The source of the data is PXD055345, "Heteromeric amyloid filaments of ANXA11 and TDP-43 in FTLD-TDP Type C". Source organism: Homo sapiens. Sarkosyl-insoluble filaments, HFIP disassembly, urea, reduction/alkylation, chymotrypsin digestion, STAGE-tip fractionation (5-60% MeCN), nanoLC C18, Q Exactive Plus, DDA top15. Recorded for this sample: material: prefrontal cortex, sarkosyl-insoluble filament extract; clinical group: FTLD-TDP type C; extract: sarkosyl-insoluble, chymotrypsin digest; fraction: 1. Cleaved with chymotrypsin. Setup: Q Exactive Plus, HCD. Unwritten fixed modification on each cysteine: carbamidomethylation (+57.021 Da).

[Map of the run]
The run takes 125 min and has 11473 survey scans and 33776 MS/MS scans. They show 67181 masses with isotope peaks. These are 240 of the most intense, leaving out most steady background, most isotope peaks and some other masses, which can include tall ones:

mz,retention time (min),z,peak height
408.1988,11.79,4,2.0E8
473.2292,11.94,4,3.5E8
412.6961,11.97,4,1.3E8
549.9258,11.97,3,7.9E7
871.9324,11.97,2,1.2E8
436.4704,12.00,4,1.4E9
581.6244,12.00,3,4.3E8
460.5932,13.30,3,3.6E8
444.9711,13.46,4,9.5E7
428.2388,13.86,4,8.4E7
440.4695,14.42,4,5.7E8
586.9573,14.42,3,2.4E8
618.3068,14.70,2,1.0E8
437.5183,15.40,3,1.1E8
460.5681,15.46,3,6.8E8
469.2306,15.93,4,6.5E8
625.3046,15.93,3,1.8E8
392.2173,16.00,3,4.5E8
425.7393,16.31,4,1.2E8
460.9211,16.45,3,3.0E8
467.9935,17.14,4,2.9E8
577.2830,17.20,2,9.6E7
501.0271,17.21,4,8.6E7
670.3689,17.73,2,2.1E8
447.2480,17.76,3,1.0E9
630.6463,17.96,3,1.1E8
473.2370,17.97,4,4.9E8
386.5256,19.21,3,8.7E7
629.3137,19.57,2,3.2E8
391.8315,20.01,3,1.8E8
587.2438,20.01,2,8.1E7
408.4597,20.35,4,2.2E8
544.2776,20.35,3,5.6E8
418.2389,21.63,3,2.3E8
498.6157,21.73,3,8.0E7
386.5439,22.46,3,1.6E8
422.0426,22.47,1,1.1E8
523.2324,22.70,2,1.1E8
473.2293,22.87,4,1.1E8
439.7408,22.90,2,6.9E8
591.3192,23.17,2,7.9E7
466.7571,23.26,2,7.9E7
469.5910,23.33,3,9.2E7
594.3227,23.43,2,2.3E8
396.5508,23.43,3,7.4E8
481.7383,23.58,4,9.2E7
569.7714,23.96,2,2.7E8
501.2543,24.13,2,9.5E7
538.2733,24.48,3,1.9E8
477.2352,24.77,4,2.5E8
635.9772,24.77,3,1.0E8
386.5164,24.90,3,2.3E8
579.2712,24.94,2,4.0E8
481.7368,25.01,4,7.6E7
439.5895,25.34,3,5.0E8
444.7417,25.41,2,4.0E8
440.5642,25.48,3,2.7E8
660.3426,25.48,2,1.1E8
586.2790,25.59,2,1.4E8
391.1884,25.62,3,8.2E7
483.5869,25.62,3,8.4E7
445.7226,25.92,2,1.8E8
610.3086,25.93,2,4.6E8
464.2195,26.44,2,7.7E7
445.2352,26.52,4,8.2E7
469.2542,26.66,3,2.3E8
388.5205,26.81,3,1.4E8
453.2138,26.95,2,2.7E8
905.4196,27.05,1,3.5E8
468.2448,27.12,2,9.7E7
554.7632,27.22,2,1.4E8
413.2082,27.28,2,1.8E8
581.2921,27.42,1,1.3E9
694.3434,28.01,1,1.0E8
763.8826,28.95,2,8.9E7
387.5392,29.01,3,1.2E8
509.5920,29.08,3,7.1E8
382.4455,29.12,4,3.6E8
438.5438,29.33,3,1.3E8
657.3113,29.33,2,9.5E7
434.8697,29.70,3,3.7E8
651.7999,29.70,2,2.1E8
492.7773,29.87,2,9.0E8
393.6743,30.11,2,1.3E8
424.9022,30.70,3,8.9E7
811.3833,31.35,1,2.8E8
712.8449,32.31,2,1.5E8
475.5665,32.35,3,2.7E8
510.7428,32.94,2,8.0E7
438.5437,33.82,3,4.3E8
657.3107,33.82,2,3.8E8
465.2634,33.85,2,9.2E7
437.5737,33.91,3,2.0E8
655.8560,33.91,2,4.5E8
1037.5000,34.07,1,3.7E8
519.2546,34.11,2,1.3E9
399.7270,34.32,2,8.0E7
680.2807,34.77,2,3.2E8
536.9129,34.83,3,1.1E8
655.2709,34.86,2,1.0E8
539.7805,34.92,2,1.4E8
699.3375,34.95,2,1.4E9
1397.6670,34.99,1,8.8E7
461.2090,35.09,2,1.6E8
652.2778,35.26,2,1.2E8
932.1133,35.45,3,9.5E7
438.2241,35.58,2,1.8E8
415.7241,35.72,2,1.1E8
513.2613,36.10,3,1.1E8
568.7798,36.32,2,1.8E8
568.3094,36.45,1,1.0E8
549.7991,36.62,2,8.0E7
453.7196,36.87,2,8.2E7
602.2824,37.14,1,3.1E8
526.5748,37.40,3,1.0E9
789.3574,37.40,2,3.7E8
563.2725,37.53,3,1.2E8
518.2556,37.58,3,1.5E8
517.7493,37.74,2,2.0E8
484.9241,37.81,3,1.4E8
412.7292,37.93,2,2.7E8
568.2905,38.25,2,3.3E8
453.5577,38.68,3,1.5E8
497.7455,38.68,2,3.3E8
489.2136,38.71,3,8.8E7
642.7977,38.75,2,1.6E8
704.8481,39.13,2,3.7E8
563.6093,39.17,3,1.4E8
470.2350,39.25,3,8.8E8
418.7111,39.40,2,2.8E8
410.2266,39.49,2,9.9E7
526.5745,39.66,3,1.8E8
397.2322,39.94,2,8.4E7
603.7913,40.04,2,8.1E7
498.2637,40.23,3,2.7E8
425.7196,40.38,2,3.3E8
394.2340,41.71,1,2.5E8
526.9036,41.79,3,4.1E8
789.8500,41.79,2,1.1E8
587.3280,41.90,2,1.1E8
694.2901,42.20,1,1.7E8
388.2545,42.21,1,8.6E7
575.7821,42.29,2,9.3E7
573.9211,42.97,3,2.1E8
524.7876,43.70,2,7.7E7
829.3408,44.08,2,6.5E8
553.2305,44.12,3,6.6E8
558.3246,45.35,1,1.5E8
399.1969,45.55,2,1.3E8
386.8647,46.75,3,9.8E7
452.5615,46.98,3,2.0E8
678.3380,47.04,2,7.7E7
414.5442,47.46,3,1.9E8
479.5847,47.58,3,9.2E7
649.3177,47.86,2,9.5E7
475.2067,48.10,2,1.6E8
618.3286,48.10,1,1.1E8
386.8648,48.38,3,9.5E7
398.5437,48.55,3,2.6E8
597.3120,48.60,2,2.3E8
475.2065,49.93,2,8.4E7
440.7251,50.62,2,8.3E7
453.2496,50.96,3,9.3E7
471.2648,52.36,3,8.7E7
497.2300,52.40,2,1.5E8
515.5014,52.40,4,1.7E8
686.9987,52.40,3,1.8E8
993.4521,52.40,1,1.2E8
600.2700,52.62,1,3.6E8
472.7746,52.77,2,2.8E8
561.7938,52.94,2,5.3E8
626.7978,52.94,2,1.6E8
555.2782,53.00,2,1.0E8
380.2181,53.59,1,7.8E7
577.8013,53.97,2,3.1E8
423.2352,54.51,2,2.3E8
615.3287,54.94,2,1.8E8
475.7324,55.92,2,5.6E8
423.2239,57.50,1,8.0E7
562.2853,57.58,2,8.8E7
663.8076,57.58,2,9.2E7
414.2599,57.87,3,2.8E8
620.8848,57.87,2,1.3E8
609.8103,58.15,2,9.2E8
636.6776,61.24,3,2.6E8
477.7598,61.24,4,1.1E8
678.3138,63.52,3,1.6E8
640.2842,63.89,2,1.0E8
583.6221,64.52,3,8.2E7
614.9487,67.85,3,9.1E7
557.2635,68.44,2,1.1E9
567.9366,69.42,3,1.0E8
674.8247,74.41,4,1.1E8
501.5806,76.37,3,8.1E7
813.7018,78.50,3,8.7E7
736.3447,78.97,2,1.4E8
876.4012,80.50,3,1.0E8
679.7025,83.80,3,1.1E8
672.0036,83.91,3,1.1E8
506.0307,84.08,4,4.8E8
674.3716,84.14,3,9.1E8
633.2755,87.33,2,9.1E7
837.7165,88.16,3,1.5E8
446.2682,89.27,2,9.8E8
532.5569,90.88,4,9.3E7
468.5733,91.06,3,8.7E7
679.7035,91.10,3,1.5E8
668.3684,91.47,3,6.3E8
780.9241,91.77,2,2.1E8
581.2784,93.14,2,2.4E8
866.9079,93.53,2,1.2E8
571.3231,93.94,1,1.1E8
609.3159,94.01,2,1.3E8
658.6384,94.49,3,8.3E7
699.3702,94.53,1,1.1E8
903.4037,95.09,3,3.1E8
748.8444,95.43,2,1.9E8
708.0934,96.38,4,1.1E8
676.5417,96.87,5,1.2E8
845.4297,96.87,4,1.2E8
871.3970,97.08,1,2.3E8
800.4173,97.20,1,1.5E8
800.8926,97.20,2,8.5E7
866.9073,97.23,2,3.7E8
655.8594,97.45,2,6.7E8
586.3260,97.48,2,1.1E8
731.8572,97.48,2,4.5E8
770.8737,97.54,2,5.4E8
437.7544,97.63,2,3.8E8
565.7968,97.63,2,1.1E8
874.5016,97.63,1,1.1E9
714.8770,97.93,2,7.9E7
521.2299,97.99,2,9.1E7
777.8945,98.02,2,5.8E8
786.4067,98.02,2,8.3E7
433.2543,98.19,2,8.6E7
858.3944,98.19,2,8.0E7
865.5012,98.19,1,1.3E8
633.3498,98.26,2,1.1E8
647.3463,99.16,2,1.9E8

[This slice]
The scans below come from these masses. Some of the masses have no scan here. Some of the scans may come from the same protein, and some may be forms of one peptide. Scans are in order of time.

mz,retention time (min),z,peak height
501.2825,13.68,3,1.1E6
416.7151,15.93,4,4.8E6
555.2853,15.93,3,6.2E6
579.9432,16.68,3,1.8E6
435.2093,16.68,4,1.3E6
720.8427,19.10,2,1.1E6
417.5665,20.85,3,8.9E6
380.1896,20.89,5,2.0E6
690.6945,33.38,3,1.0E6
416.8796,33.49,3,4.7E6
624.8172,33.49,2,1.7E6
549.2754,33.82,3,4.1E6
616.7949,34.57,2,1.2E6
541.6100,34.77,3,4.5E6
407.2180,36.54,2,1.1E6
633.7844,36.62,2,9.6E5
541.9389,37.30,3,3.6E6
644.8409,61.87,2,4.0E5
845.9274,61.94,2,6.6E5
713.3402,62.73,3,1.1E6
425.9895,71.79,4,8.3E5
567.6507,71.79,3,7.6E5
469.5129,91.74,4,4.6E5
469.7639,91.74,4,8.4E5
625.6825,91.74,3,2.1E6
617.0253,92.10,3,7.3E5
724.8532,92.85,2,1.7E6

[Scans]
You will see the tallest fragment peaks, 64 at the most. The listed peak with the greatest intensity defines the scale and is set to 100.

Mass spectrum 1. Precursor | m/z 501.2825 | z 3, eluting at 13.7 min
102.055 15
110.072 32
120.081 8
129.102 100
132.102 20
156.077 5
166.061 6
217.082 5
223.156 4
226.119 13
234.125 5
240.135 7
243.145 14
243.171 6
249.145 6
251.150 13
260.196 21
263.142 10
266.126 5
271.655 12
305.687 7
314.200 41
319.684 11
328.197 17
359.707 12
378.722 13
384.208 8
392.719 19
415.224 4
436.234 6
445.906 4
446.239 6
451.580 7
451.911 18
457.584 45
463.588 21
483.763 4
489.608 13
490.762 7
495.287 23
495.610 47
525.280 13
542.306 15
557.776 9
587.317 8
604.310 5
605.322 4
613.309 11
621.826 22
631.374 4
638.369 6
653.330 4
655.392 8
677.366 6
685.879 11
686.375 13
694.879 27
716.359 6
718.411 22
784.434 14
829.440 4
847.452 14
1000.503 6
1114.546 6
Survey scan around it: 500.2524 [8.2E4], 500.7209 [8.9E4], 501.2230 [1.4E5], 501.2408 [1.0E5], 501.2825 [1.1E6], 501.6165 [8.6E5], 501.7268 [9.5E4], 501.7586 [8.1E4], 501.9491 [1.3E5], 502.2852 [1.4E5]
Peak identities: y1 = 132.102, y2 = 260.196, y5 = 631.374, y6 = 718.411, y6^2+ = 359.707, y7 = 847.452, b4 = 542.306, b4^2+ = 271.655, b5 = 655.392, b5^2+ = 328.197, b6 = 784.434, b6^2+ = 392.719, b7^2+ = 436.234, b8 = 1000.503, b9 = 1114.546, b9^2+ = 557.776, b10^2+ = 621.826, b11^2+ = 685.879, y2-NH3 = 243.171, y7-H2O = 829.440, y7-H2O^2+ = 415.224, b4-NH3 = 525.280, b4-NH3^2+ = 263.142, b5-NH3 = 638.369, b5-NH3^2+ = 319.684, b6-NH3^2+ = 384.208, b10-NH3^2+ = 613.309, b11-NH3^2+ = 677.366, precursor-NH3^3+ = 495.610, internal ES = 217.082, internal NK = 243.145, imm E = 102.055, b11^2+ isotope = 686.375
Peptide matches:
  KRQELESENKKL | confident
Source protein: Unconventional myosin-Va (MYO5A, Q9Y4I1) (or a close relative)

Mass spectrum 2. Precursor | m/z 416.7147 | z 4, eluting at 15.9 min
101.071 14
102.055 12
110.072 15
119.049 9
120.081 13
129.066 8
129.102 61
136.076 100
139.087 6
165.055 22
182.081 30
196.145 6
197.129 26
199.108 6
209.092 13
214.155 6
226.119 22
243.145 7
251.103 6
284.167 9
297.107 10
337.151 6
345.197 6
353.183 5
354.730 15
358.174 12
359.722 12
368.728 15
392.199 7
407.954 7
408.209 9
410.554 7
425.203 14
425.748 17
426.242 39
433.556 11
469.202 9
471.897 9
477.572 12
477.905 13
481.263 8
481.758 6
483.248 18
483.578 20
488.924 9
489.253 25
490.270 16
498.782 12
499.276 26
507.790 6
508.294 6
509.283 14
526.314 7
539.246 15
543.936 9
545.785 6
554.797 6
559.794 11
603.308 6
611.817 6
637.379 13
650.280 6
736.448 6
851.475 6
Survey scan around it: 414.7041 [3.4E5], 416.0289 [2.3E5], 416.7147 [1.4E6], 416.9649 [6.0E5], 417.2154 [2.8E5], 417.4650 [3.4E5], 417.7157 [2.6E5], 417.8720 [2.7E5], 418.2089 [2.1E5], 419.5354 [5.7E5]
Peak identities: y1 = 182.081, y2 = 297.107, y3 = 425.203, y4 = 539.246, b4 = 526.314, b8^2+ = 499.276, y5-NH3 = 650.280, b3-NH3 = 353.183, b4-H2O = 508.294, b4-NH3 = 509.283, b5-NH3 = 637.379, b6-NH3 = 736.448, b6-NH3^2+ = 368.728, b7-NH3 = 851.475, b7-H2O^2+ = 425.748, b7-NH3^2+ = 426.242, b8-H2O^2+ = 490.270, b9-NH3^2+ = 554.797, b10-NH3^2+ = 611.817, a1 = 101.071, a2 = 214.155, internal NK = 243.145, internal NKD = 358.174, imm E = 102.055, imm Y = 136.076
Peptide matches:
  QLQRKVDEQNKDY | confident
Source protein: Unconventional myosin-Va (MYO5A, Q9Y4I1)

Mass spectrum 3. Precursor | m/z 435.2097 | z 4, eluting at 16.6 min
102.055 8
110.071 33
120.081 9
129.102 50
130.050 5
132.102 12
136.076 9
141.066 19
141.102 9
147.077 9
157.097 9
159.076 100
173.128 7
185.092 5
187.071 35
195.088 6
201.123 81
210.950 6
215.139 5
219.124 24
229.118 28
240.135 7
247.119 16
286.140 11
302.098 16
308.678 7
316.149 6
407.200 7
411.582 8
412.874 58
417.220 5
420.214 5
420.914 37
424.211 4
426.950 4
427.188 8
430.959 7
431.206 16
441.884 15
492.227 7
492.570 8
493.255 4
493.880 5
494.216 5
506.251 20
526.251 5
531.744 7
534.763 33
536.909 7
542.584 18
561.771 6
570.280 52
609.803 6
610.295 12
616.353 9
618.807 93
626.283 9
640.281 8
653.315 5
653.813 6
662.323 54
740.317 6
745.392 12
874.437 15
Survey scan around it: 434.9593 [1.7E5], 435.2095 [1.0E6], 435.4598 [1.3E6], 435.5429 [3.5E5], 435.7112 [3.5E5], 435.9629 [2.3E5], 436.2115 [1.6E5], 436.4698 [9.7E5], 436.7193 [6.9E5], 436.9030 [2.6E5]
Peak identities: y1 = 147.077, y4 = 417.220, y6 = 616.353, y6^2+ = 308.678, y7 = 745.392, y8 = 874.437, y9^2+ = 506.251, y10^2+ = 534.763, y11^2+ = 570.280, y12^2+ = 618.807, y12^3+ = 412.874, y13^2+ = 662.323, y13^3+ = 441.884, b2 = 187.071, b3 = 302.098, y1-NH3 = 130.050, y10-NH3^2+ = 526.251, y11-NH3^2+ = 561.771, y12-H2O^2+ = 609.803, y12-NH3^2+ = 610.295, y13-H2O^2+ = 653.315, y13-NH3^2+ = 653.813, a2 = 159.076, internal SP-CO = 157.097, internal LS-CO = 173.128, internal SP = 185.092, internal GH = 195.088, internal LS = 201.123, internal DL = 229.118, internal DLS = 316.149, imm E = 102.055, imm H = 110.071
Peptide matches:
  DADLSPAGHEEAKRGGQ | confident
Source protein: Phosphoglycerate mutase 1 (PGAM1, P18669) (or a close relative)

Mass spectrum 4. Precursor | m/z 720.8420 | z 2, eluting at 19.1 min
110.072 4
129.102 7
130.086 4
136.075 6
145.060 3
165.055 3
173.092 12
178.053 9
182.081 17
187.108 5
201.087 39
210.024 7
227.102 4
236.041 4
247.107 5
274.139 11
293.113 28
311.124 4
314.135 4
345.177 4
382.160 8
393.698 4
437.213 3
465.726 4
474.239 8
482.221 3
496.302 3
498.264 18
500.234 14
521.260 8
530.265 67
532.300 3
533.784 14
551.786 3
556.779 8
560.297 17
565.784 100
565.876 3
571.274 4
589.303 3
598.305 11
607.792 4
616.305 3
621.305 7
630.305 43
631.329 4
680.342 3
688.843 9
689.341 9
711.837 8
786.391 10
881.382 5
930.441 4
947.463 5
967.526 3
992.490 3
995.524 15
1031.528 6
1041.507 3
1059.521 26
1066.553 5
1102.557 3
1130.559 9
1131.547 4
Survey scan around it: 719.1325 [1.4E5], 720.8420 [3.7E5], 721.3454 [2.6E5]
Peak identities: -
Peptide matches: not identified

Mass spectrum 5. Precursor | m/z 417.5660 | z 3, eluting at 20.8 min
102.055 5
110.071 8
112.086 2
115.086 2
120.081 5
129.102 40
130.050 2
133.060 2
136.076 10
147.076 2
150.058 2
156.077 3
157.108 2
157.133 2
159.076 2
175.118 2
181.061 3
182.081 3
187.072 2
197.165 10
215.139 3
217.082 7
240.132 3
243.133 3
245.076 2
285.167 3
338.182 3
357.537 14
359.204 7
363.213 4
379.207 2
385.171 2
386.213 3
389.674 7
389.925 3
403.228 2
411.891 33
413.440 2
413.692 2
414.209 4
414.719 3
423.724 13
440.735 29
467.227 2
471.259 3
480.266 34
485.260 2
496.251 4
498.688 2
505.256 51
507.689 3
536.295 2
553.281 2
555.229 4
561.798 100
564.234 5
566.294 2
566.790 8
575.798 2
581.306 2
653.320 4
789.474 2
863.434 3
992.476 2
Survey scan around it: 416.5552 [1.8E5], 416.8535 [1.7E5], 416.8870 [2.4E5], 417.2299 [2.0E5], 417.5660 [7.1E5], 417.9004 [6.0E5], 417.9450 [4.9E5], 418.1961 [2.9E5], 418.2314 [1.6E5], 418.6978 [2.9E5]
Peak identities: y1 = 182.081, y2 = 338.182, y3 = 467.227, y4 = 566.294, y5 = 653.320, y7^2+ = 440.735, y8^2+ = 505.256, y9^2+ = 561.798, y7-NH3 = 863.434, y8-NH3 = 992.476, y8-H2O^2+ = 496.251, y9-NH3^2+ = 553.281, precursor-NH3^3+ = 411.891, internal IE-CO = 215.139, internal IE = 243.133, imm E = 102.055, imm R-NH3 = 112.086, imm Y = 136.076
Peptide matches:
  KIEARSVERY | confident
Source protein: Unconventional myosin-Va (MYO5A, Q9Y4I1)

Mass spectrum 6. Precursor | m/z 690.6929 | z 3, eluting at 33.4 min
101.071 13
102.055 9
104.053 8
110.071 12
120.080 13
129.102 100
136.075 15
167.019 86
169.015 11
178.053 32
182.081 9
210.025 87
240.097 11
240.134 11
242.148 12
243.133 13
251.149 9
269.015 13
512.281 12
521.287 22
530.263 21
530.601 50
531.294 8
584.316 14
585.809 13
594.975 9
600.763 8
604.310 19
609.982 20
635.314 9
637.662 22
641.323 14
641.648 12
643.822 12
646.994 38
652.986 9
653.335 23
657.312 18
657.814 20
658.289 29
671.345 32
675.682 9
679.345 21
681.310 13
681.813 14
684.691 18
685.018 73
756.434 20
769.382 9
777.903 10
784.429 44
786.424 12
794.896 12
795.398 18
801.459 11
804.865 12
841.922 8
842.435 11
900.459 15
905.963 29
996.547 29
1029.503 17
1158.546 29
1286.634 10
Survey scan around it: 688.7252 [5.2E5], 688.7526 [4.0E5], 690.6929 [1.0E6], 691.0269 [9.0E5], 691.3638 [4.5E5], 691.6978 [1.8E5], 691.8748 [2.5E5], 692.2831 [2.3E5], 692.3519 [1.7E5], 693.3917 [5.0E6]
Peak identities: y6 = 786.424, y7 = 900.459, y8 = 1029.503, y9 = 1158.546, y10 = 1286.634, y10^2+ = 643.822, b5 = 584.316, b6 = 671.345, b7 = 784.429, b9^2+ = 521.287, b10^2+ = 585.809, b13^2+ = 777.903, b14^2+ = 841.922, b15^2+ = 905.963, y2-H2O = 242.148, y2-NH3 = 243.133, y6-NH3 = 769.382, y10-NH3^2+ = 635.314, b6-H2O = 653.335, b9-H2O^2+ = 512.281, a7 = 756.434, precursor-H2O^3+ = 684.691, precursor-NH3^3+ = 685.018, imm Q = 101.071, imm E = 102.055
Peptide matches:
  RGEIQSLKEENNRQQQL | confident
Source protein: Unconventional myosin-Va (MYO5A, Q9Y4I1)

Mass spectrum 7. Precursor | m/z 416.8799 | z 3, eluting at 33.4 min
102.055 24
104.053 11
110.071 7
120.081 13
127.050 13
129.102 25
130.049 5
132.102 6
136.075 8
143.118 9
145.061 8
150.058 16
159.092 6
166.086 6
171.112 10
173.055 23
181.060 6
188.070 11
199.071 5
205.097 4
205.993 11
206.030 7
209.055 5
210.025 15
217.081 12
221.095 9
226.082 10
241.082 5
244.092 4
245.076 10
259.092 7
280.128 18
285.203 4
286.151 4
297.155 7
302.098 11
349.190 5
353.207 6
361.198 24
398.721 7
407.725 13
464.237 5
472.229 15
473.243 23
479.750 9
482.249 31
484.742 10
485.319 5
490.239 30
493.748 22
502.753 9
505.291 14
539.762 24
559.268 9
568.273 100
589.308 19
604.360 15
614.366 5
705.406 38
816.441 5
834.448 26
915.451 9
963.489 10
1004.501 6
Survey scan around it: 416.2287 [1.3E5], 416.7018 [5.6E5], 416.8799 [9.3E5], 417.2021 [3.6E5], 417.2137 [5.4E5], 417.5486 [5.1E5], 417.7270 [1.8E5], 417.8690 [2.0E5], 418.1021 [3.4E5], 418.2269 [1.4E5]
Peak identities: y1 = 150.058, y2 = 221.095, y3 = 349.190, y4 = 505.291, y5 = 604.360, y6 = 705.406, y6^2+ = 353.207, y7 = 834.448, y8 = 963.489, y8^2+ = 482.249, y9^2+ = 539.762, y10^2+ = 568.273, b2 = 171.112, y7-H2O = 816.441, y8-H2O^2+ = 473.243, y10-H2O^2+ = 559.268, a2 = 143.118, internal GD-CO = 145.061, internal GD = 173.055, internal DE-CO = 217.081, internal EE-H2O = 241.082, internal DE = 245.076, internal EE = 259.092, internal RK = 285.203, internal GDE = 302.098, internal TVRK = 485.319, imm E = 102.055, imm M = 104.053
Peptide matches:
  LGDEETVRKAM | confident
Source protein: Phosphoglycerate mutase 1 (PGAM1, P18669) (or a close relative)

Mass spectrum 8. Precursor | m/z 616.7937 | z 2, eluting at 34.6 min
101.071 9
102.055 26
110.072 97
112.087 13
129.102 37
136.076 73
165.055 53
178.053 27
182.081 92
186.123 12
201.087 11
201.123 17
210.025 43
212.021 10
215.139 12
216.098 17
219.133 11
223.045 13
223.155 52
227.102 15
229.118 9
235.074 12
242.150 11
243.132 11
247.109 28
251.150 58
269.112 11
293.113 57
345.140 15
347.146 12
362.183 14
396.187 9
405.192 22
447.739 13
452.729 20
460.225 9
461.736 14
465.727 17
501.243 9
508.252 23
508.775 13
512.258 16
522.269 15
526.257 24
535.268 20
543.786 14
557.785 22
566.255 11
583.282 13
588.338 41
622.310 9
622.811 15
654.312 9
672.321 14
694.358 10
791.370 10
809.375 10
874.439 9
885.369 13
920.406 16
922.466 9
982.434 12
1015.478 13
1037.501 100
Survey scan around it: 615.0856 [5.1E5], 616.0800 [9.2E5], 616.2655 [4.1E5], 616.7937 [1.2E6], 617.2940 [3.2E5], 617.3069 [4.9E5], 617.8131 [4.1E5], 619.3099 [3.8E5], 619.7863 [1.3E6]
Peak identities: y1 = 182.081, y8 = 982.434, b2 = 251.150, b5 = 566.255, b6 = 694.358, b7 = 809.375, b7^2+ = 405.192, b8 = 922.466, b8^2+ = 461.736, b9^2+ = 526.257, y2-H2O = 293.113, b3-H2O = 362.183, b7-H2O = 791.370, b7-H2O^2+ = 396.187, b8-H2O^2+ = 452.729, a2 = 223.155, internal GK = 186.123, internal DL-CO = 201.123, internal LE-CO = 215.139, internal DL = 229.118, internal LE = 243.132, imm E = 102.055, imm H = 110.072, imm Y = 136.076
Peptide matches:
  HLEEGKDLEY | confident
Source protein: Unconventional myosin-Va (MYO5A, Q9Y4I1)

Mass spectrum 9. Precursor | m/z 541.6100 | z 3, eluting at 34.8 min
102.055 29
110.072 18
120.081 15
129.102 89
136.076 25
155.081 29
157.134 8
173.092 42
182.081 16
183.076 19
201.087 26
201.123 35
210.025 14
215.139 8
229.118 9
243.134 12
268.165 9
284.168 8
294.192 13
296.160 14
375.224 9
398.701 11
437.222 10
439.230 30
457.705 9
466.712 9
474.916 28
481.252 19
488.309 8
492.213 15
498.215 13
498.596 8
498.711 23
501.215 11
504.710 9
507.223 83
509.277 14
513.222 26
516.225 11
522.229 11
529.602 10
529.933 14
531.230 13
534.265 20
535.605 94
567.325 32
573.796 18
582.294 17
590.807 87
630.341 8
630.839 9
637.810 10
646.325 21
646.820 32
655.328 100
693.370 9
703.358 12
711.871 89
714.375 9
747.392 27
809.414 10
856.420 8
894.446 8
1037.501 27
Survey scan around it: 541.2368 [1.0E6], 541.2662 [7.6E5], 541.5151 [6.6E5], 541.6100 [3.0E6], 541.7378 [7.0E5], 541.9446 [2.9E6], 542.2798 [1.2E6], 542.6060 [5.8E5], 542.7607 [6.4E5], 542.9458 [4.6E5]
Peak identities: y1 = 182.081, y3 = 439.230, y4 = 567.325, y4^2+ = 284.168, y6^2+ = 398.701, y8^2+ = 534.265, y9^2+ = 590.807, y10^2+ = 655.328, y10^3+ = 437.222, y11^2+ = 711.871, y11^3+ = 474.916, y12^2+ = 747.392, y12^3+ = 498.596, b2 = 201.087, y9-NH3^2+ = 582.294, y10-H2O^2+ = 646.325, y10-NH3^2+ = 646.820, y11-NH3^2+ = 703.358, b2-H2O = 183.076, b3-H2O = 296.160, b7-H2O = 809.414, a1 = 102.055, a2 = 173.092, precursor-H2O^3+ = 535.605, internal LE-CO = 215.139, internal LE = 243.134, imm Y = 136.076
Peptide matches:
  EALELRDNDKTRY | confident
Source protein: Alpha-enolase (ENO1, P06733)

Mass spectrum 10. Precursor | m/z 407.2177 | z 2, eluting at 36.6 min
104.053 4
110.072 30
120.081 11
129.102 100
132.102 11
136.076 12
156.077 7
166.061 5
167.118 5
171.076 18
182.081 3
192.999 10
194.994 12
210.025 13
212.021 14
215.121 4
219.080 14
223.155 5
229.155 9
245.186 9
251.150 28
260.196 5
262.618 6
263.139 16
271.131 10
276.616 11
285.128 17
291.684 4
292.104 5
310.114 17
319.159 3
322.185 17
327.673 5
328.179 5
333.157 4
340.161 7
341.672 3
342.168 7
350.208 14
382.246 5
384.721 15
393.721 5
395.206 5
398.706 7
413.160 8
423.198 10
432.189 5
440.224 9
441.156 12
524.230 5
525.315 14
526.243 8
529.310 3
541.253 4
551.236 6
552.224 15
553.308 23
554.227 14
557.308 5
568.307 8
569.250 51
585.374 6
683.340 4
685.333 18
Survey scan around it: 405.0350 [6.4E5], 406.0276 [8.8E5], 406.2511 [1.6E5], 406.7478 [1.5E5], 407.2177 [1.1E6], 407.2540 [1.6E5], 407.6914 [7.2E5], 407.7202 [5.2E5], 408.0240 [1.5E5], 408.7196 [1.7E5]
Peak identities: -
Peptide matches: unassigned

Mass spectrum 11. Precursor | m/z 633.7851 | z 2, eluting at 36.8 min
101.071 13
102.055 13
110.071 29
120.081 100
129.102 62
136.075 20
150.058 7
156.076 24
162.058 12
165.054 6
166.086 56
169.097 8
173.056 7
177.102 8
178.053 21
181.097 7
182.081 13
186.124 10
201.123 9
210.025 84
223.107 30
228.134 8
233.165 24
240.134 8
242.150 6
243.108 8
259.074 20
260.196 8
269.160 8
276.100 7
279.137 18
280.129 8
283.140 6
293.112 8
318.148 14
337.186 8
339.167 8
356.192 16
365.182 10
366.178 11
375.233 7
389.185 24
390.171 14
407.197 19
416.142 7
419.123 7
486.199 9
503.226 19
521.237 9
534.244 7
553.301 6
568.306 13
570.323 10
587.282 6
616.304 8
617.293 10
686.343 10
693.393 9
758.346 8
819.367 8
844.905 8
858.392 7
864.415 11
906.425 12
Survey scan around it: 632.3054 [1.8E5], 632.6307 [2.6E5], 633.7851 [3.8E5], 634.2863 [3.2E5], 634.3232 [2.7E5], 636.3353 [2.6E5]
Peak identities: y1 = 166.086, y2 = 223.107, y3 = 280.129, b2 = 186.124, b6 = 587.282, b7 = 686.343, b9 = 858.392, b2-NH3 = 169.097, b3-H2O = 283.140, imm E = 102.055, imm F = 120.081
Peptide matches:
  GKDATNVGDEGGF | confident
Source protein: Alpha-enolase (ENO1, P06733) (or a close relative)

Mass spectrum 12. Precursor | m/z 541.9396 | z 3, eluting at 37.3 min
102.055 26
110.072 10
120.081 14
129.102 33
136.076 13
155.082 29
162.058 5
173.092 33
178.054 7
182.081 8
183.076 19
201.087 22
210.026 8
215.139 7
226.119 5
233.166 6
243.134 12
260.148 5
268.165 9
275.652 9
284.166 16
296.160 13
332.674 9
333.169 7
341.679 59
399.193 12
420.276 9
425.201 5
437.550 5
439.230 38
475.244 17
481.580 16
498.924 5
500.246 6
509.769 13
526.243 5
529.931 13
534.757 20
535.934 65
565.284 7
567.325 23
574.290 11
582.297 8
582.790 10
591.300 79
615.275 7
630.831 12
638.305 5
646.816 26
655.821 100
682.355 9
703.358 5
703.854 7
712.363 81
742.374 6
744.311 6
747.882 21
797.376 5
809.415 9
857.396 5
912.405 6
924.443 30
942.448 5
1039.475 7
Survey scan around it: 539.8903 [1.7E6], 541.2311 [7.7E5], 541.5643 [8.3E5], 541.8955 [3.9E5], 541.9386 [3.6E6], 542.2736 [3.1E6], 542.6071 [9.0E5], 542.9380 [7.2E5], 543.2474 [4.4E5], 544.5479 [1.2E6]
Compared with scan 9, the neutral mass is about 0.99 Da heavier. Recurring here: scan 9's b2, y1, y3, y4 and y4^2+. Shifted by that mass, divided by the ion's charge: that scan's y6^2+ to 399.193, y8^2+ to 534.757, y9^2+ to 591.300, y10^2+ to 655.821, y10^3+ to 437.550.
Peak identities: y1 = 182.081, y3 = 439.230, y4 = 567.325, y4^2+ = 284.166, y5 = 682.355, y5^2+ = 341.679, y6 = 797.376, y6^2+ = 399.193, y7 = 912.405, y8^2+ = 534.757, y9^2+ = 591.300, y10^2+ = 655.821, y10^3+ = 437.550, y11^2+ = 712.363, y11^3+ = 475.244, y12^2+ = 747.882, y12^3+ = 498.924, b2 = 201.087, b8 = 942.448, y4-NH3^2+ = 275.652, y5-H2O^2+ = 332.674, y5-NH3^2+ = 333.169, y8-NH3^2+ = 526.243, y9-H2O^2+ = 582.297, y9-NH3^2+ = 582.790, y10-H2O^2+ = 646.816, y11-H2O^2+ = 703.358, y11-NH3^2+ = 703.854, b2-H2O = 183.076, b3-H2O = 296.160, b4-H2O = 425.201, b7-H2O = 809.415, b8-H2O = 924.443, b9-H2O = 1039.475, a1 = 102.055, a2 = 173.092, precursor-H2O^3+ = 535.934, internal LE-CO = 215.139, internal LE = 243.134, internal LRDN(deam) = 500.246, imm Y = 136.076
Peptide matches:
  EALELRDN(deam)DKTRY | probable
Source protein: Alpha-enolase (ENO1, P06733)

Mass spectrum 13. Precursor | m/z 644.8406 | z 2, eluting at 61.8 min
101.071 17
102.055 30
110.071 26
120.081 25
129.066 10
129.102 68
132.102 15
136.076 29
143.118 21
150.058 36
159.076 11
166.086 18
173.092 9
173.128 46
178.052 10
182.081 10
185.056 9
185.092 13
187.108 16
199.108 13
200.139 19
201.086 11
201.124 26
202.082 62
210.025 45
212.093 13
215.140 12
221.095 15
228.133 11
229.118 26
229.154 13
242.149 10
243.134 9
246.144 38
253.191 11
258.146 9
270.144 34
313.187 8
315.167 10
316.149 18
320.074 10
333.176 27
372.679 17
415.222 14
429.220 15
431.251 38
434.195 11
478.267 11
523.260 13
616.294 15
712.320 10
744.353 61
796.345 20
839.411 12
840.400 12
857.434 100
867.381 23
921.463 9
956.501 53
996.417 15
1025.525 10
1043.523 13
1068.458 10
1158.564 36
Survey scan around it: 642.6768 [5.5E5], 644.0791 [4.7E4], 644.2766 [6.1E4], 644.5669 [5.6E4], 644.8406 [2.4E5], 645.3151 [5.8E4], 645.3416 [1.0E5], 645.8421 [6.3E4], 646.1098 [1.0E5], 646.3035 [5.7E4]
Peak identities: y1 = 132.102, y2 = 246.144, y3 = 333.176, b5 = 616.294, b6 = 744.353, b6^2+ = 372.679, b7 = 857.434, b7^2+ = 429.220, b8 = 956.501, y2-H2O = 228.133, y2-NH3 = 229.118, y3-H2O = 315.167, y3-NH3 = 316.149, y4-NH3 = 415.222, b7-NH3 = 840.400, b9-H2O = 1025.525, imm Q = 101.071, imm E = 102.055
Peptide matches:
  KQETEQLVSNL | confident
Source protein: Unconventional myosin-Va (MYO5A, Q9Y4I1)

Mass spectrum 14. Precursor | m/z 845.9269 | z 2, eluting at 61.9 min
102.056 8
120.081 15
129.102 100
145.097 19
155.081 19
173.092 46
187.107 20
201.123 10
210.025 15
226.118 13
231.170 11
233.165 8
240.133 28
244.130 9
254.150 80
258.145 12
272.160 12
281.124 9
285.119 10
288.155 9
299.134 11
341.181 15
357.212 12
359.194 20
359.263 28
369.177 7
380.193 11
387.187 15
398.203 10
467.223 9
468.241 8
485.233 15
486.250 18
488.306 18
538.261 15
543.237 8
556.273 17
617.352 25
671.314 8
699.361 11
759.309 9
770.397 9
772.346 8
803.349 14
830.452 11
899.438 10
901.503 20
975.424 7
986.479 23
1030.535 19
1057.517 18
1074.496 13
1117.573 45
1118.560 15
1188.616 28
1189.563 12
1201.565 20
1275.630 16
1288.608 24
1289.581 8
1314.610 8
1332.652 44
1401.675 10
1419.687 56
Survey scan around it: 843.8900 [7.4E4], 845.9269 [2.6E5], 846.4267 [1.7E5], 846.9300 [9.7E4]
Peak identities: y2 = 231.170, y3 = 359.263, y4 = 488.306, y5 = 617.352, y7 = 830.452, y8 = 901.503, y9 = 1030.535, y10 = 1117.573, y11 = 1188.616, y12 = 1275.630, y13 = 1332.652, y14 = 1419.687, b2 = 173.092, b3 = 272.160, b4 = 359.194, b11 = 975.424, b12 = 1074.496, y14-H2O = 1401.675, b2-H2O = 155.081, b3-H2O = 254.150, b4-H2O = 341.181, b5-H2O = 398.203, b6-H2O = 485.233, b7-H2O = 556.273, b9-H2O = 772.346, a2 = 145.097, internal VS = 187.107, internal TV = 201.123, internal VSG-H2O = 226.118, internal EK-H2O = 240.133, internal VSG = 244.130, internal EK = 258.145, internal TVS = 288.155, internal EKV = 357.212, internal EEK-H2O = 369.177, internal EEK = 387.187, imm E = 102.056
Peptide matches:
  ATVSGSASEANVEEKVL | confident
Source protein: Unconventional myosin-Va (MYO5A, Q9Y4I1)

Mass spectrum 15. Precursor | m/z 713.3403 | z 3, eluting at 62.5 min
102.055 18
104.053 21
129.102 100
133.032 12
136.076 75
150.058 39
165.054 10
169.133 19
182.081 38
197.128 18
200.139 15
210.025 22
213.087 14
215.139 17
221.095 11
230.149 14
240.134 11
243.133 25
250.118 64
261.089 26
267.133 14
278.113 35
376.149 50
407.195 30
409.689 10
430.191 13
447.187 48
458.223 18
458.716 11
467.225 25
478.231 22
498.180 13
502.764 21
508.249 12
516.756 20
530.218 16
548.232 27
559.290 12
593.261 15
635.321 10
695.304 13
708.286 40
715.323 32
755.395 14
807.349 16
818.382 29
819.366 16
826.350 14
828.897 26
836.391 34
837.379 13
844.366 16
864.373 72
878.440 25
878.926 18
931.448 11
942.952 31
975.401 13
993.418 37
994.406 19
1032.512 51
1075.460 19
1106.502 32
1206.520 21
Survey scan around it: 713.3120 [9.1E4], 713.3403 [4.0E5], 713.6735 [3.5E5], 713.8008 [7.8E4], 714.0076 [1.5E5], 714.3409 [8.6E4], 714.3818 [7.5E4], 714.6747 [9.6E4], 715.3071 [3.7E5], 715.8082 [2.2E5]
Peak identities: y1 = 150.058, y3 = 407.195, y4 = 478.231, y5 = 593.261, y6 = 708.286, y7 = 807.349, y8 = 864.373, y9 = 993.418, y10 = 1106.502, b2 = 278.113, b5 = 635.321, b8 = 836.391, b9^2+ = 467.225, b10 = 1032.512, b10^2+ = 516.756, y9-H2O = 975.401, y14-NH3^2+ = 715.323, b2-NH3 = 261.089, b8-H2O = 818.382, b8-NH3 = 819.366, b8-H2O^2+ = 409.689, b9-H2O^2+ = 458.223, b9-NH3^2+ = 458.716, b10-NH3^2+ = 508.249, a2 = 250.118, internal PV-CO = 169.133, internal PV = 197.128, internal AK = 200.139, internal IE-CO = 215.139, internal TK = 230.149, internal IE = 243.133, internal DDAK = 430.191, imm E = 102.055, imm M = 104.053, imm Y = 136.076
Peptide matches:
  NYTKQGGSPVIEGVDDAKEM | confident
Source protein: Unconventional myosin-Va (MYO5A, Q9Y4I1)

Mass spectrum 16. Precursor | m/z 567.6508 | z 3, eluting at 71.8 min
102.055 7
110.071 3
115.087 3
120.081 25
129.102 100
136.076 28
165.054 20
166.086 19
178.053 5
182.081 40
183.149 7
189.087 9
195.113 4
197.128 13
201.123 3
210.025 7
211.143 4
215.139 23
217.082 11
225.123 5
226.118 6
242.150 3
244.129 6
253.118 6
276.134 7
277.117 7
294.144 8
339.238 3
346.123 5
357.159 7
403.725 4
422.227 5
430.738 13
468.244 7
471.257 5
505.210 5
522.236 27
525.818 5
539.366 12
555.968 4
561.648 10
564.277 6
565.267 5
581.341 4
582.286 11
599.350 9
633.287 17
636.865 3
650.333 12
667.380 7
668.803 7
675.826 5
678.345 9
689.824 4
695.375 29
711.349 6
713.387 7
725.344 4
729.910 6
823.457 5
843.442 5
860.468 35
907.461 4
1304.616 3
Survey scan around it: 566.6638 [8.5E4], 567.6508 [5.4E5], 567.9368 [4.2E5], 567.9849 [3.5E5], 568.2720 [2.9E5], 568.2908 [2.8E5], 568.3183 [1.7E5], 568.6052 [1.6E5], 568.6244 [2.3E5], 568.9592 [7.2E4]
Peak identities: y1 = 166.086, y2 = 294.144, y4 = 522.236, y5 = 650.333, y7 = 860.468, y7^2+ = 430.738, y12^2+ = 729.910, b6 = 713.387, y2-H2O = 276.134, y2-NH3 = 277.117, y4-NH3 = 505.210, y7-NH3 = 843.442, y7-NH3^2+ = 422.227, b2-H2O = 225.123, b4-H2O = 468.244, b5-H2O = 582.286, b6-H2O = 695.375, a1 = 102.055, a2 = 215.139, precursor-H2O^3+ = 561.648, internal LKP = 339.238, internal PMQ = 357.159, internal LDKN = 471.257, imm F = 120.081
Peptide matches:
  ELDKNLKPIKPMQF | confident
Source protein: Phosphoglycerate mutase 1 (PGAM1, P18669) (or a close relative)

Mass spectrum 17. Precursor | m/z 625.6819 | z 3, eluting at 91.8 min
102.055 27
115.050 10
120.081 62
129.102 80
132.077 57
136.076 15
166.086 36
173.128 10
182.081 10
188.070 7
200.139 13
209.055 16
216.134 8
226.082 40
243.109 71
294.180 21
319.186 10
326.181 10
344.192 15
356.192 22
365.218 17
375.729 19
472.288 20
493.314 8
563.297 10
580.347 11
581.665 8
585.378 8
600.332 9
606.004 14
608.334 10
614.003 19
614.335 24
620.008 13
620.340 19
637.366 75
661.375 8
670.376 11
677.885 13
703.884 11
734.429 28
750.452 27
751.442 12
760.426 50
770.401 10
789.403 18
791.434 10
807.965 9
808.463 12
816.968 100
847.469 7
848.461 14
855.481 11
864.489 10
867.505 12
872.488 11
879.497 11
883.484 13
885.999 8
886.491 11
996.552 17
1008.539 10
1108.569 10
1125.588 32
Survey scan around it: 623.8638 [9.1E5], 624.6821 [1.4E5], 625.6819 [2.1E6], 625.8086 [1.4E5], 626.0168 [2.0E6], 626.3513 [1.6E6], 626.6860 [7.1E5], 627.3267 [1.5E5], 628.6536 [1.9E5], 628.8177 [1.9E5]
Peak identities: y1 = 166.086, y2 = 294.180, y3 = 365.218, y4 = 493.314, y5 = 580.347, y6 = 637.366, y6^2+ = 319.186, y7 = 750.452, y7^2+ = 375.729, y8 = 879.497, y9 = 1008.539, y12^2+ = 703.884, y13^2+ = 760.426, y14^2+ = 816.968, b2 = 243.109, b3 = 356.192, b7 = 867.505, b8 = 996.552, b9 = 1125.588, b9^2+ = 563.297, b14^2+ = 791.434, b15^2+ = 855.481, y6-NH3 = 620.340, y14-H2O^2+ = 807.965, y14-NH3^2+ = 808.463, y15-NH3^2+ = 872.488, b2-NH3 = 226.082, b9-NH3 = 1108.569, precursor-NH3^3+ = 620.008, internal KA = 200.139, internal SK = 216.134, internal GSKA = 344.192, imm E = 102.055, imm F = 120.081
Peptide matches:
  NQLLRIEEELGSKAKF | confident
Source protein: Alpha-enolase (ENO1, P06733)

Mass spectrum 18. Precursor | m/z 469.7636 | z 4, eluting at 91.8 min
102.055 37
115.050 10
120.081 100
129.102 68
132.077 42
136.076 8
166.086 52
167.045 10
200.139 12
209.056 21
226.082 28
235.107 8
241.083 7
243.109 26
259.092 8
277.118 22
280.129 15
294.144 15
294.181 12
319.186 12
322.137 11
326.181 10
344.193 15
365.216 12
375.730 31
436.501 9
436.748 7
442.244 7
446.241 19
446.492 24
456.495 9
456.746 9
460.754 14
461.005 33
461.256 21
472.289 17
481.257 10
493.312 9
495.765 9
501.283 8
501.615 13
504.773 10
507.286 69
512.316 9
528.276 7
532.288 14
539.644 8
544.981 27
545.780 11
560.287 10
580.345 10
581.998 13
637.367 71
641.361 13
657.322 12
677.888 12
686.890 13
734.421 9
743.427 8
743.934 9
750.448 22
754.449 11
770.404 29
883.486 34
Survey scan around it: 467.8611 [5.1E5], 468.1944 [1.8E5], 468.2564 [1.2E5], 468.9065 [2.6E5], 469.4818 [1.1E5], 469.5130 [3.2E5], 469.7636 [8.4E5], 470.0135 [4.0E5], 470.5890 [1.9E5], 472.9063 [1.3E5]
Peak identities: y1 = 166.086, y2 = 294.181, y3 = 365.216, y4 = 493.312, y5 = 580.345, y6 = 637.367, y6^2+ = 319.186, y7 = 750.448, y7^2+ = 375.730, y9^2+ = 504.773, y13^3+ = 507.286, y14^3+ = 544.981, b2 = 243.109, y9-H2O^2+ = 495.765, y10-H2O^2+ = 560.287, b2-NH3 = 226.082, internal KA = 200.139, internal EE-H2O = 241.083, internal EE = 259.092, internal GSKA = 344.193, internal LRIE = 512.316, internal RIEE = 528.276, imm E = 102.055, imm F = 120.081
Peptide matches:
  NQLLRIEEELGSKAKF picked at isotope +1 | confident
Source protein: Alpha-enolase (ENO1, P06733)

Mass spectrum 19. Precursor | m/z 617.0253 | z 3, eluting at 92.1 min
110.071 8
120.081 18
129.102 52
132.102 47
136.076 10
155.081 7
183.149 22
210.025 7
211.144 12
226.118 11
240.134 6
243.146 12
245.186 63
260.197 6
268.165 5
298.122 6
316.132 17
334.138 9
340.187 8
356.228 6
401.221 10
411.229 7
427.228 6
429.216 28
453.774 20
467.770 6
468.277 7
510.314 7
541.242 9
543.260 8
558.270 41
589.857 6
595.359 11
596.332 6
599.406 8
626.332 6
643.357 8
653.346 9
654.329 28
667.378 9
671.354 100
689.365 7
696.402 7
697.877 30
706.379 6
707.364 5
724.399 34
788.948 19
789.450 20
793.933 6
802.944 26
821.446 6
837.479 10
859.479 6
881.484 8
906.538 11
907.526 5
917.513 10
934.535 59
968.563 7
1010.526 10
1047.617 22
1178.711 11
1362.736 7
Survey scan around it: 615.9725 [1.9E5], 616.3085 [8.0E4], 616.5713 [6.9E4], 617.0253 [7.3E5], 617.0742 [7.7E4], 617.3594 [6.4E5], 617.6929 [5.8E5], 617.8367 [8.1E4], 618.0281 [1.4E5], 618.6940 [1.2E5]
Peak identities: y1 = 132.102, y2 = 245.186, y9 = 968.563, y11 = 1178.711, y11^2+ = 589.857, b2 = 243.146, b4 = 427.228, b5 = 558.270, b6 = 671.354, b8 = 881.484, b9 = 1010.526, b13^2+ = 697.877, b15^2+ = 802.944, b16^2+ = 859.479, b2-NH3 = 226.118, b5-NH3 = 541.242, b6-H2O = 653.346, b6-NH3 = 654.329, b11-H2O^2+ = 596.332, b13-NH3^2+ = 689.365, b15-H2O^2+ = 793.933, a6 = 643.357, internal GP = 155.081, internal IP-CO = 183.149, internal IP = 211.144, internal GPI = 268.165, internal PSM-H2O = 298.122, internal PSM = 316.132, internal PIE = 340.187, internal PSMI = 429.216, internal PIEK = 468.277, internal PIEKAQ = 667.378
Peptide matches:
  KNPSMIPIEKAQGPILL | confident
Source protein: Peroxisomal succinyl-coenzyme A thioesterase (ACOT4, Q8N9L9)

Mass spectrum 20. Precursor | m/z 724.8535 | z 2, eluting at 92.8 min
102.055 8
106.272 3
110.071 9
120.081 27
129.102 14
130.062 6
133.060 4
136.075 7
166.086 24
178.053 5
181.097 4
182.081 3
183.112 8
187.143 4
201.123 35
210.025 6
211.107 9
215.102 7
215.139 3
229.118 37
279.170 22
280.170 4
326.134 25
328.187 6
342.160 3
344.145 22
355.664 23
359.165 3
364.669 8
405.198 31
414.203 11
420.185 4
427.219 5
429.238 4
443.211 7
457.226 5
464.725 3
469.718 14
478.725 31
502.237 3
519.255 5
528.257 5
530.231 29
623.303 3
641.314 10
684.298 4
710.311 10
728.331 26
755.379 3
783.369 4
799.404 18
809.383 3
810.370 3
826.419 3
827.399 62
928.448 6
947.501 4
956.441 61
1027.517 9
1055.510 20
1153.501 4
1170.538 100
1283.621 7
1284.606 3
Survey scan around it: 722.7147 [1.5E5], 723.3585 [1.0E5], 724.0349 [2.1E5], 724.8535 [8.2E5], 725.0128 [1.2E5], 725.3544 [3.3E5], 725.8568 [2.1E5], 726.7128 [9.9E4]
Peak identities: y1 = 166.086, y2 = 279.170, b3 = 359.165, b5 = 530.231, b7 = 728.331, b7^2+ = 364.669, b8 = 827.399, b8^2+ = 414.203, b9 = 956.441, b9^2+ = 478.725, b10 = 1055.510, b10^2+ = 528.257, b11 = 1170.538, b12 = 1283.621, b7-H2O^2+ = 355.664, b8-H2O = 809.383, b8-NH3 = 810.370, b8-H2O^2+ = 405.198, b9-H2O^2+ = 469.718, b10-H2O^2+ = 519.255, b11-NH3 = 1153.501, a5 = 502.237, a8 = 799.404, a9 = 928.448, a10 = 1027.517, internal TV-H2O = 183.112, internal TV = 201.123, internal VE-H2O = 211.107, internal VD = 215.102, internal VE = 229.118, internal EVD-H2O = 326.134, internal VEV = 328.187, internal EVD = 344.145, internal PTVE = 427.219, internal VEVD = 443.211, internal EVDL = 457.226, internal PTVEVD = 641.314, imm E = 102.055, imm F = 120.081
Peptide matches:
  DSRGNPTVEVDLF | confident
Source protein: Alpha-enolase (ENO1, P06733)

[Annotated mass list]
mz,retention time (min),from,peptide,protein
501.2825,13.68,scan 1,KRQELESENKKL,MYO5A (or a close relative)
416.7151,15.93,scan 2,QLQRKVDEQNKDY,MYO5A
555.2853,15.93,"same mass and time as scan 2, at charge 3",QLQRKVDEQNKDY,MYO5A
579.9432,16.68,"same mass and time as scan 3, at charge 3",DADLSPAGHEEAKRGGQ,PGAM1 (or a close relative)
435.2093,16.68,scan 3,DADLSPAGHEEAKRGGQ,PGAM1 (or a close relative)
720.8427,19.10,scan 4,unlabelled,-
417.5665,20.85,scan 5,KIEARSVERY,MYO5A
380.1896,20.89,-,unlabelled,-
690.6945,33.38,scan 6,RGEIQSLKEENNRQQQL,MYO5A
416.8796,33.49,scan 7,LGDEETVRKAM,PGAM1 (or a close relative)
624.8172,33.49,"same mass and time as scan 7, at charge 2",LGDEETVRKAM,PGAM1 (or a close relative)
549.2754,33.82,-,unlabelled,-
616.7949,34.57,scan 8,HLEEGKDLEY,MYO5A
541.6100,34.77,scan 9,EALELRDNDKTRY,ENO1
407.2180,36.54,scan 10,unlabelled,-
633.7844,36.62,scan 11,GKDATNVGDEGGF,ENO1 (or a close relative)
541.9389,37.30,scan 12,EALELRDN(deam)DKTRY,ENO1
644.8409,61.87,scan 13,KQETEQLVSNL,MYO5A
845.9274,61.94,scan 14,ATVSGSASEANVEEKVL,MYO5A
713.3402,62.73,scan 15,NYTKQGGSPVIEGVDDAKEM,MYO5A
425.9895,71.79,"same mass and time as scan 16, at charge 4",ELDKNLKPIKPMQF,PGAM1 (or a close relative)
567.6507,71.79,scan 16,ELDKNLKPIKPMQF,PGAM1 (or a close relative)
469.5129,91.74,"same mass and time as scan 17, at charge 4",NQLLRIEEELGSKAKF,ENO1
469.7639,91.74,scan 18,NQLLRIEEELGSKAKF picked at isotope +1,ENO1
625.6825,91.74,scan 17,NQLLRIEEELGSKAKF,ENO1
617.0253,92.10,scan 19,KNPSMIPIEKAQGPILL,ACOT4
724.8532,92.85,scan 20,DSRGNPTVEVDLF,ENO1

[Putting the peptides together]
- Scans 1, 2, 5, 6, 8, 13, 14 and 15: 8 peptides of Unconventional myosin-Va (MYO5A, Q9Y4I1). These scans cover residues 41-50, 181-197, 286-305, 909-918, 931-943, 1017-1027, 1207-1218 and 1368-1384 of its 1855 residues. 1 of the peptides could also come from a close relative.
- Scans 3, 7 and 16: 3 peptides of Phosphoglycerate mutase 1 (PGAM1, P18669). These scans cover residues 27-43 and 219-243 of its 254 residues. Each could also come from a close relative.
- Scans 9, 11, 12, 17, 18 and 20: 4 peptides of Alpha-enolase (ENO1, P06733). These scans cover residues 13-25, 45-57, 201-213 and 408-423 of its 434 residues. 1 of the peptides could also come from a close relative.